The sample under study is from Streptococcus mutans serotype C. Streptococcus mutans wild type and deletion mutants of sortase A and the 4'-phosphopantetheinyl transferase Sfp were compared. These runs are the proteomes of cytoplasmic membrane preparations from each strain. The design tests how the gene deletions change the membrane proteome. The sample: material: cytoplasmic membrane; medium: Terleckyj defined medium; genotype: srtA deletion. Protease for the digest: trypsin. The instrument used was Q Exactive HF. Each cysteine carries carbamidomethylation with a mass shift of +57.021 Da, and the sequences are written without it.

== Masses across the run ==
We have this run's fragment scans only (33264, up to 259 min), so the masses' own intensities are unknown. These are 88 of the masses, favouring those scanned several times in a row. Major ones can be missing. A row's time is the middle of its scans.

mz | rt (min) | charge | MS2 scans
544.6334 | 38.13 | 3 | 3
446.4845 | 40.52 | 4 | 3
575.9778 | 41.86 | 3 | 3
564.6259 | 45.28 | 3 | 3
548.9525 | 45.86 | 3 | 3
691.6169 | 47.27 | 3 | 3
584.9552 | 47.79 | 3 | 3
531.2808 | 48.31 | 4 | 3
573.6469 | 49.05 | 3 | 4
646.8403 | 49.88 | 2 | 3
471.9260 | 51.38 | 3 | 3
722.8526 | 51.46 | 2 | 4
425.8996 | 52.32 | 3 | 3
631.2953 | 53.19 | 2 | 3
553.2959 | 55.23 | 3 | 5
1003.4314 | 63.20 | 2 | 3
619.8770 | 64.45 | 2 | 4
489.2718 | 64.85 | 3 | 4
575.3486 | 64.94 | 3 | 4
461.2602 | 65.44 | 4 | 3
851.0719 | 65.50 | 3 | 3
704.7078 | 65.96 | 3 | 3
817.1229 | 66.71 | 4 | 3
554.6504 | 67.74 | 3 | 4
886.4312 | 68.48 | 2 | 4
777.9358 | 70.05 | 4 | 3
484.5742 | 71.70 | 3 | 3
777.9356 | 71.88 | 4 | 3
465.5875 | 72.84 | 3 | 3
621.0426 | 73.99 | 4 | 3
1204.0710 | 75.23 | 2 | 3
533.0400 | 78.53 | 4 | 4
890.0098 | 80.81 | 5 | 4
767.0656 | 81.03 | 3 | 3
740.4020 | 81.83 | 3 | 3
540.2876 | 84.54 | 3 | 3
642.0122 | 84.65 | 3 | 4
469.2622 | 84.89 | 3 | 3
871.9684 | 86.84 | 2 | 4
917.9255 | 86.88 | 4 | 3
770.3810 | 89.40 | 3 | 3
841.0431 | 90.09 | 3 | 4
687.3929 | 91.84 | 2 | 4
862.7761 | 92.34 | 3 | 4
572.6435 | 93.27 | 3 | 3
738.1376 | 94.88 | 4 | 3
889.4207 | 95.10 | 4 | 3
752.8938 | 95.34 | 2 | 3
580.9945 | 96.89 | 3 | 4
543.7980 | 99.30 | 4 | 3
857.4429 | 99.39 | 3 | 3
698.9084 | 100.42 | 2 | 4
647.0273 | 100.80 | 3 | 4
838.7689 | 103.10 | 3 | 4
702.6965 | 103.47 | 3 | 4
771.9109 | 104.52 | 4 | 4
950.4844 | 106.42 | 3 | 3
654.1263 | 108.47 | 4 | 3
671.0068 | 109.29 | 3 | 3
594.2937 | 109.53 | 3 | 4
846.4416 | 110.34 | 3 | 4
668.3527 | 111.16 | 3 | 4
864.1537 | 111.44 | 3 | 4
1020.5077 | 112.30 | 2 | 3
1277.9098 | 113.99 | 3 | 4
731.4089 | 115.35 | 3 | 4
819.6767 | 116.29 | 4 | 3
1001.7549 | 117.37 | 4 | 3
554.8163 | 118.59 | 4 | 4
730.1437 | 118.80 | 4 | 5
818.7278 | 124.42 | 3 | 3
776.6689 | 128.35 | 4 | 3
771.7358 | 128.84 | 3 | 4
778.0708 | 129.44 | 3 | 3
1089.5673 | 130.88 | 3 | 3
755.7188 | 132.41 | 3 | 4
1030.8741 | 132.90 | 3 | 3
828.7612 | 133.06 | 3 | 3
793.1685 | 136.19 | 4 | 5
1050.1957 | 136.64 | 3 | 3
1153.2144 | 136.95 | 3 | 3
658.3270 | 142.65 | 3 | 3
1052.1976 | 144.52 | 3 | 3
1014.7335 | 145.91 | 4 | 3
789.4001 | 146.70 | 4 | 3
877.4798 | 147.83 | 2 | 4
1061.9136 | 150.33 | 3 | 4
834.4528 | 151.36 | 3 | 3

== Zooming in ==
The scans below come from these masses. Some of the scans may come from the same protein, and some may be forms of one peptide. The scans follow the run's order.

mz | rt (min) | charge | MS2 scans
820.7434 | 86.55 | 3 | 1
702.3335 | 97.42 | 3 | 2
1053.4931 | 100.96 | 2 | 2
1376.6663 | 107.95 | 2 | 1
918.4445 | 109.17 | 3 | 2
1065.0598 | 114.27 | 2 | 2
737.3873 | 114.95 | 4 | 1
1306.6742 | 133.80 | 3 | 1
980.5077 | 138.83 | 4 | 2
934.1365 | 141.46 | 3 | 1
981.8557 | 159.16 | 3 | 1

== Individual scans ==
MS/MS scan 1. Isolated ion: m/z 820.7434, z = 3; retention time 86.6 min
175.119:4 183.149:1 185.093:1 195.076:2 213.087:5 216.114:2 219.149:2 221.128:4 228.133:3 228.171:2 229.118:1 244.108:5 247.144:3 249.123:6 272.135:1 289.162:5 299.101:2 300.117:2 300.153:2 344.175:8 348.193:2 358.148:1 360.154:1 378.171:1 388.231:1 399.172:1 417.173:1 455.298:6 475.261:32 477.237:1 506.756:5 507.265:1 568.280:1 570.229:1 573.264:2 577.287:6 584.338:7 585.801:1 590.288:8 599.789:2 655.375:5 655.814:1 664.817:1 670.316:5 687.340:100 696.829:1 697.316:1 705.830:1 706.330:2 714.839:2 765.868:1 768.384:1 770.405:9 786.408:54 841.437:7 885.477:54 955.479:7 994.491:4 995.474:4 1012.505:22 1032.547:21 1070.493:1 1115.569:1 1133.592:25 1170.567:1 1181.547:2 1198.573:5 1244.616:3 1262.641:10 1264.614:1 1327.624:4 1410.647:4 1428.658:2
Matches:
1. GAVKVEADANGWETFVVPDSVGGR - very high, 99%
Explained peaks: 175.119 y1, 185.093 int. PD-CO, 213.087 int. PD, 216.114 int. GW-CO, 219.149 b5-H2O(2+), 221.128 int. TF-CO, 228.133 b3, 228.171 int. VK, 229.118 int. VE, 244.108 int. GW, 247.144 int. FV, 249.123 int. TF, 272.135 y3-NH3, 289.162 y3, 300.117 int. PDS, 300.153 int. VEA, 344.175 y7(2+), 348.193 int. TFV, 358.148 int. NGW, 388.231 y4, 417.173 int. WET, 455.298 b5, 475.261 y5, 477.237 int. ETFV, 506.756 b11(2+), 573.264 y6-NH3, 584.338 b6, 590.288 y6, 599.789 b12(2+), 655.375 b7, 655.814 b13-NH3(2+), 670.316 y7-NH3, 687.340 y7, 705.830 b14-H2O(2+), 706.330 b14-NH3(2+), 714.839 b14(2+), 770.405 b8, 786.408 y8, 841.437 b9, 885.477 y9, 955.479 b10, 994.491 b11-H2O, 995.474 b11-NH3, 1012.505 b11, 1032.547 y10, 1115.569 y11-H2O, 1133.592 y11, 1181.547 b12-NH3, 1198.573 b12, 1244.616 y12-H2O, 1262.641 y12, 1327.624 b13, 1410.647 b14-H2O, 1428.658 b14

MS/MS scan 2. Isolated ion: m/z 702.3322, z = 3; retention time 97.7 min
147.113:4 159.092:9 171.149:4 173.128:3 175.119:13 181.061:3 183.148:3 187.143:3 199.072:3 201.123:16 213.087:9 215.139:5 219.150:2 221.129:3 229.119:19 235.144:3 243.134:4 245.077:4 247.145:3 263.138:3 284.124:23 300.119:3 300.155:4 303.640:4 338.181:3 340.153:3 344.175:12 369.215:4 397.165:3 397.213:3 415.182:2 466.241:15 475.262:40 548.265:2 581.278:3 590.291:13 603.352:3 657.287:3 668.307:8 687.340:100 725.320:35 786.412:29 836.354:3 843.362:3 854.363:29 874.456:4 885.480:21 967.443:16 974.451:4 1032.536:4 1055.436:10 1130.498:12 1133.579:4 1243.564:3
Compared with scan 1, this peptide measures about 355.23 Da lighter. Shared peaks include scan 1's y1, y5, y6, y7, y7(2+), y8, y9 and y10. Shifted by that mass: that scan's b8 to 415.182 (b4 here), b11 to 657.287 (b7 here).
Matches:
1. VEADANGWETFVVPDSVGGR - high, 90%
Explained peaks: 159.092 immonium W, 175.119 y1, 201.123 a2, 213.087 int. PD, 219.150 int. FV-CO, 229.119 b2, 247.145 int. FV, 300.119 int. PDS, 300.155 b3, 344.175 y7(2+), 415.182 b4, 475.262 y5, 590.291 y6, 657.287 b7, 687.340 y7, 786.412 y8, 843.362 b8, 885.480 y9, 1032.536 y10, 1055.436 b10-H2O

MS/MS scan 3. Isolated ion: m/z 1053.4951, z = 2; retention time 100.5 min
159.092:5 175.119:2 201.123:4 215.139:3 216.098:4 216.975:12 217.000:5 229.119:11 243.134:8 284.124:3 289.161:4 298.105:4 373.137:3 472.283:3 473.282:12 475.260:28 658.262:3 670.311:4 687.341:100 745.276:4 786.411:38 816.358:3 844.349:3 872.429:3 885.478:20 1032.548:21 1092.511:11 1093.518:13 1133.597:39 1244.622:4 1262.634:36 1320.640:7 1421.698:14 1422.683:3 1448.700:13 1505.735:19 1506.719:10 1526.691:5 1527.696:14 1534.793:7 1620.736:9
Against scan 2, this peptide measures about 1.00 Da heavier. Recurring here: scan 2's b2, y1, y5, y7, y8, y9 and y10. Shifted by that mass: scan 2's b8 to 844.349.
Matches:
1. VEADAN(deam)GWETFVVPDSVGGR - high, 95%
Explained peaks: 159.092 immonium W, 175.119 y1, 201.123 a2, 229.119 b2, 289.161 y3, 373.137 int. ADAN(deam), 475.260 y5, 658.262 b7, 670.311 y7-NH3, 687.341 y7, 786.411 y8, 844.349 b8, 885.478 y9, 1032.548 y10, 1133.597 y11, 1244.622 y12-H2O, 1262.634 y12, 1448.700 y13, 1505.735 y14, 1620.736 y15

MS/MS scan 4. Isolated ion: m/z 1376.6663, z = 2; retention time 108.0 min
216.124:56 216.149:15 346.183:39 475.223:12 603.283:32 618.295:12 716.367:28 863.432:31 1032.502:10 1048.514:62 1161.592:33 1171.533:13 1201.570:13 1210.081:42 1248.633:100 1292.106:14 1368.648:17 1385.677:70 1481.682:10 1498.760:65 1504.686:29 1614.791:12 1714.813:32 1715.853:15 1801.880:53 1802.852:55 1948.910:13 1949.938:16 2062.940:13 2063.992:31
Matches:
1. GIYPTSANFSTDLHSLGQFIQEGNR - very high, 99%
Explained peaks: 346.183 y3, 475.223 y4, 603.283 y5, 716.367 y6, 863.432 y7, 1048.514 y9, 1161.592 y10, 1201.570 y22-NH3(2+), 1210.081 y22(2+), 1248.633 y11, 1368.648 y12-NH3, 1385.677 y12, 1498.760 y13, 1504.686 b14, 1801.880 y16

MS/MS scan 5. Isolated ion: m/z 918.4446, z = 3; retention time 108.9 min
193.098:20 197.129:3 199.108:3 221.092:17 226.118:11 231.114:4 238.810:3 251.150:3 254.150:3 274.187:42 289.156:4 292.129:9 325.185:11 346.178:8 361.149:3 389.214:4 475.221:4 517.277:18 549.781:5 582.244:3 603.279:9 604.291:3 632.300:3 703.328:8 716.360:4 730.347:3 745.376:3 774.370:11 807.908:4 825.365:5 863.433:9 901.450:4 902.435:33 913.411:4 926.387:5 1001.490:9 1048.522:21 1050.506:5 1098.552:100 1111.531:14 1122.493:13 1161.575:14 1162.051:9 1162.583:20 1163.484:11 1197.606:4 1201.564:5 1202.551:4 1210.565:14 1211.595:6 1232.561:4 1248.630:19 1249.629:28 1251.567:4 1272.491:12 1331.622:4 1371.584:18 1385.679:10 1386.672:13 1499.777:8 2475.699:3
Relative to scan 4, the neutral mass is about 0.99 Da heavier. Shared peaks include scan 4's y4, y5, y6, y7, y9, y10, y11 and y12. Moved by the same mass, divided by the ion's charge: that scan's y22(2+) to 1210.565.
Matches:
1. GIYPTSAN(deam)FSTDLHSLGQFIQEGNR - moderate, 80%
Explained peaks: 289.156 y2, 346.178 y3, 389.214 int. QFI, 475.221 y4, 603.279 y5, 716.360 y6, 863.433 y7, 901.450 y16(2+), 1048.522 y9, 1111.531 y20(2+), 1122.493 b11-H2O, 1161.575 y10, 1162.051 y21(2+), 1201.564 y22-H2O(2+), 1210.565 y22(2+), 1248.630 y11, 1249.629 y11 iso1, 1385.679 y12, 1386.672 y12 iso1

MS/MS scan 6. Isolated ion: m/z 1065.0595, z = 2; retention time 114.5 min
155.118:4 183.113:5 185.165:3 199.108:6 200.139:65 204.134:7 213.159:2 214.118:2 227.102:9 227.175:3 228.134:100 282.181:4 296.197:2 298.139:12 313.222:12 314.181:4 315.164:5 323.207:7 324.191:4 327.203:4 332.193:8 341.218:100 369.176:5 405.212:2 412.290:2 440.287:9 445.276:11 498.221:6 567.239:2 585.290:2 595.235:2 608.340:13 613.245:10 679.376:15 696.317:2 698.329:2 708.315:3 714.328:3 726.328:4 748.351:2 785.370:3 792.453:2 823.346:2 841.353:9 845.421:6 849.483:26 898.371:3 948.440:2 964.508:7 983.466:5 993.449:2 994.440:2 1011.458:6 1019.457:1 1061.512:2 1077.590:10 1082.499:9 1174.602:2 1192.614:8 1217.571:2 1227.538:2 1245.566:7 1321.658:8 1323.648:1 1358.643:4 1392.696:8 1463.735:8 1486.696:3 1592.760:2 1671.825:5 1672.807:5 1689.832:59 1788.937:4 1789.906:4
Matches:
1. NILVPEAAEDLDGLAYLQGK - very high, 99%
Explained peaks: 185.165 int. LV-CO, 199.108 int. PE-CO, 200.139 a2, 204.134 y2, 213.159 int. LV, 227.102 int. PE, 227.175 int. IL, 228.134 b2, 298.139 int. PEA, 313.222 a3, 314.181 y3-H2O, 315.164 y3-NH3, 323.207 b3-H2O, 324.191 b3-NH3, 332.193 y3, 341.218 b3, 369.176 int. PEAA, 405.212 int. YLQ, 412.290 a4, 440.287 b4, 445.276 y4, 498.221 int. PEAAE, 608.340 y5, 613.245 int. PEAAED, 679.376 y6, 792.453 y7, 845.421 y16(2+), 849.483 y8, 964.508 y9, 1077.590 y10, 1174.602 y11-H2O, 1192.614 y11, 1321.658 y12, 1392.696 y13, 1463.735 y14, 1671.825 y16-H2O, 1672.807 y16-NH3, 1689.832 y16

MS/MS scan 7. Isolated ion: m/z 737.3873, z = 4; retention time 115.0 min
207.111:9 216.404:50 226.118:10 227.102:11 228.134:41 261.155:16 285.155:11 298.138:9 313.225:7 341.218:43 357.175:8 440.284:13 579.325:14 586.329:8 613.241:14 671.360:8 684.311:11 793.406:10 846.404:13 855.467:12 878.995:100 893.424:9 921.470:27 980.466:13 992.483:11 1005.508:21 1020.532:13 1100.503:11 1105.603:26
Compared with scan 6, this peptide measures about 817.42 Da heavier. Recurring here: that scan's b2, b3 and b4.
Matches:
1. NILVPEAAEDLDGLAYLQGKDVDFVNK - low, 60%
Explained peaks: 228.134 b2, 261.155 y2, 298.138 int. PEA, 313.225 a3, 341.218 b3, 357.175 int. DGLA, 440.284 b4, 613.241 int. PEAAED, 1005.508 y18(2+)

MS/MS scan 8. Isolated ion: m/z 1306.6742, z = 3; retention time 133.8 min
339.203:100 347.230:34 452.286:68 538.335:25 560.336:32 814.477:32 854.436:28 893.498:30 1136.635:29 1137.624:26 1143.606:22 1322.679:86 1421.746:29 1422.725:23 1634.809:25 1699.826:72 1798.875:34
Matches:
1. KAPQILYAGNSISSNYLADLVDYVADKDFSVNVISK - high, 90%
Explained peaks: 347.230 y3, 452.286 int. PQIL, 538.335 b5, 560.336 y5, 814.477 b7, 854.436 b16(2+), 893.498 y8, 1136.635 y10, 1143.606 b11, 1322.679 y12, 1421.746 y13, 1422.725 y26-H2O(2+), 1699.826 y15, 1798.875 y16

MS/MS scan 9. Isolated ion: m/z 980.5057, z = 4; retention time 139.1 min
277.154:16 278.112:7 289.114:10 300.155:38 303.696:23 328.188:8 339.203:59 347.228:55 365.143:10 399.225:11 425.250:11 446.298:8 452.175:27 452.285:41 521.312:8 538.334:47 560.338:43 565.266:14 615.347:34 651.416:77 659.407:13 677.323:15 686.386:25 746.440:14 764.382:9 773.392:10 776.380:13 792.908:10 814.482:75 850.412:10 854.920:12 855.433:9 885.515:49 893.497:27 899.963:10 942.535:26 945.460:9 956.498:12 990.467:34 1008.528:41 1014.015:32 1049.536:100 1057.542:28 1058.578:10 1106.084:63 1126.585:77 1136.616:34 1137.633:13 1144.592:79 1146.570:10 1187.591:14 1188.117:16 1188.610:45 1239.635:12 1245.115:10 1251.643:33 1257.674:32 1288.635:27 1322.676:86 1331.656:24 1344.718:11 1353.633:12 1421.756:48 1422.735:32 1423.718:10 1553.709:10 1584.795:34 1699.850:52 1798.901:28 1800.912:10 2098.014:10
Against scan 8, the neutral mass is about 0.99 Da heavier. The peaks in common include that scan's y3, y5, y8, y10, y12, y13, y15 and y16. Moved by the same mass, divided by the ion's charge: scan 8's b11 to 1144.592, b16(2+) to 854.920.
Matches:
1. KAPQILYAGN(deam)SISSNYLADLVDYVADKDFSVNVISK - high, 95%
Explained peaks: 277.154 int. LY, 278.112 int. NY, 289.114 int. SSN, 300.155 int. LAD, 328.188 int. DLV, 339.203 int. PQI, 347.228 y3, 365.143 int. SNY, 399.225 b7-NH3(2+), 425.250 b4, 446.298 y4, 452.175 int. SSNY, 452.285 int. PQIL, 521.312 b5-NH3, 538.334 b5, 560.338 y5, 615.347 int. PQILY, 651.416 b6, 659.407 y6, 686.386 int. PQILYA, 746.440 y7, 764.382 b15-H2O(2+), 773.392 b15(2+), 792.908 y14(2+), 814.482 b7, 850.412 y15(2+), 854.920 b16(2+), 885.515 b8, 893.497 y8, 899.963 y16(2+), 942.535 b9, 956.498 y17(2+), 1008.528 y9, 1014.015 y18(2+), 1049.536 y19(2+), 1057.542 b10, 1106.084 y20(2+), 1126.585 b11-H2O, 1136.616 y10, 1144.592 b11, 1187.591 y21(2+), 1251.643 y11, 1257.674 b12, 1322.676 y12, 1331.656 y24(2+), 1344.718 b13, 1421.756 y13, 1422.735 y26-H2O(2+), 1584.795 y14, 1699.850 y15, 1798.901 y16

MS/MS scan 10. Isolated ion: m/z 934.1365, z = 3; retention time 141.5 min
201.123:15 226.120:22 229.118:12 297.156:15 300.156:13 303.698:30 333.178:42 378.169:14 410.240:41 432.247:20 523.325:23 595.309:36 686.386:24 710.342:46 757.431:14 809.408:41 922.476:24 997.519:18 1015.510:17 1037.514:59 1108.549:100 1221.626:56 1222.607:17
Matches:
1. APQILYAGNSISSNYLADLVDYVADK - very high, 99%
Explained peaks: 201.123 int. SI, 226.120 int. PQ, 229.118 int. DL, 297.156 b3, 300.156 int. LAD, 333.178 y3, 378.169 int. VDY, 410.240 b4, 432.247 y4, 523.325 b5, 595.309 y5, 686.386 b6, 710.342 y6, 757.431 b7, 809.408 y7, 922.476 y8, 997.519 b10-H2O, 1015.510 b10, 1037.514 y9, 1108.549 y10, 1221.626 y11

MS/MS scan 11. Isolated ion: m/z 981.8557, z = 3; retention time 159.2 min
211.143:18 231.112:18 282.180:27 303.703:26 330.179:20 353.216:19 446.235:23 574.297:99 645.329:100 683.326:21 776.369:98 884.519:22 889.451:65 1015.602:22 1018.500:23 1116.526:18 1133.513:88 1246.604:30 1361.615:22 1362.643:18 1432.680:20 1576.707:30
Matches:
1. FTVLTAVGLLPIAASGADLDQ(deam)LMAGAEAAR - high, 90%
Explained peaks: 211.143 int. LP, 231.112 b2-H2O, 282.180 int. PIA, 330.179 b3-H2O, 353.216 int. PIAA, 446.235 y4, 574.297 y6, 645.329 y7, 776.369 y8, 884.519 b9-H2O, 889.451 y9, 1015.602 b10, 1018.500 y10, 1133.513 y11, 1246.604 y12, 1361.615 y13, 1432.680 y14, 1576.707 y16

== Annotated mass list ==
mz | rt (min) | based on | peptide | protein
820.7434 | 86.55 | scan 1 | GAVKVEADANGWETFVVPDSVGGR | pgi
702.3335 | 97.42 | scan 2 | VEADANGWETFVVPDSVGGR | pgi
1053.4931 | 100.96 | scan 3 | VEADAN(deam)GWETFVVPDSVGGR | pgi
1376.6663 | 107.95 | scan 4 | GIYPTSANFSTDLHSLGQFIQEGNR | pgi
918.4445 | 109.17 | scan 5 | GIYPTSAN(deam)FSTDLHSLGQFIQEGNR (uncertain) | pgi, if the peptide is right
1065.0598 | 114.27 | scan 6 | NILVPEAAEDLDGLAYLQGK | pgi
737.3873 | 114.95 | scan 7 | NILVPEAAEDLDGLAYLQGKDVDFVNK (uncertain) | pgi, if the peptide is right
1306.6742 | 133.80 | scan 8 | KAPQILYAGNSISSNYLADLVDYVADKDFSVNVISK | pgi
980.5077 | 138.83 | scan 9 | KAPQILYAGN(deam)SISSNYLADLVDYVADKDFSVNVISK | pgi
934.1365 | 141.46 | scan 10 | APQILYAGNSISSNYLADLVDYVADK | pgi
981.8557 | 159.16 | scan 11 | FTVLTAVGLLPIAASGADLDQ(deam)LMAGAEAAR | pgi

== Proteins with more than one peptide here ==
- Scans 1, 2, 3, 4, 6, 8, 9, 10 and 11: 7 peptides of Glucose-6-phosphate isomerase (pgi, Q9X670). These scans cover residues 110-145, 185-238, 299-323 and 338-357 of its 449 residues. Scans 5 and 7 may belong here too.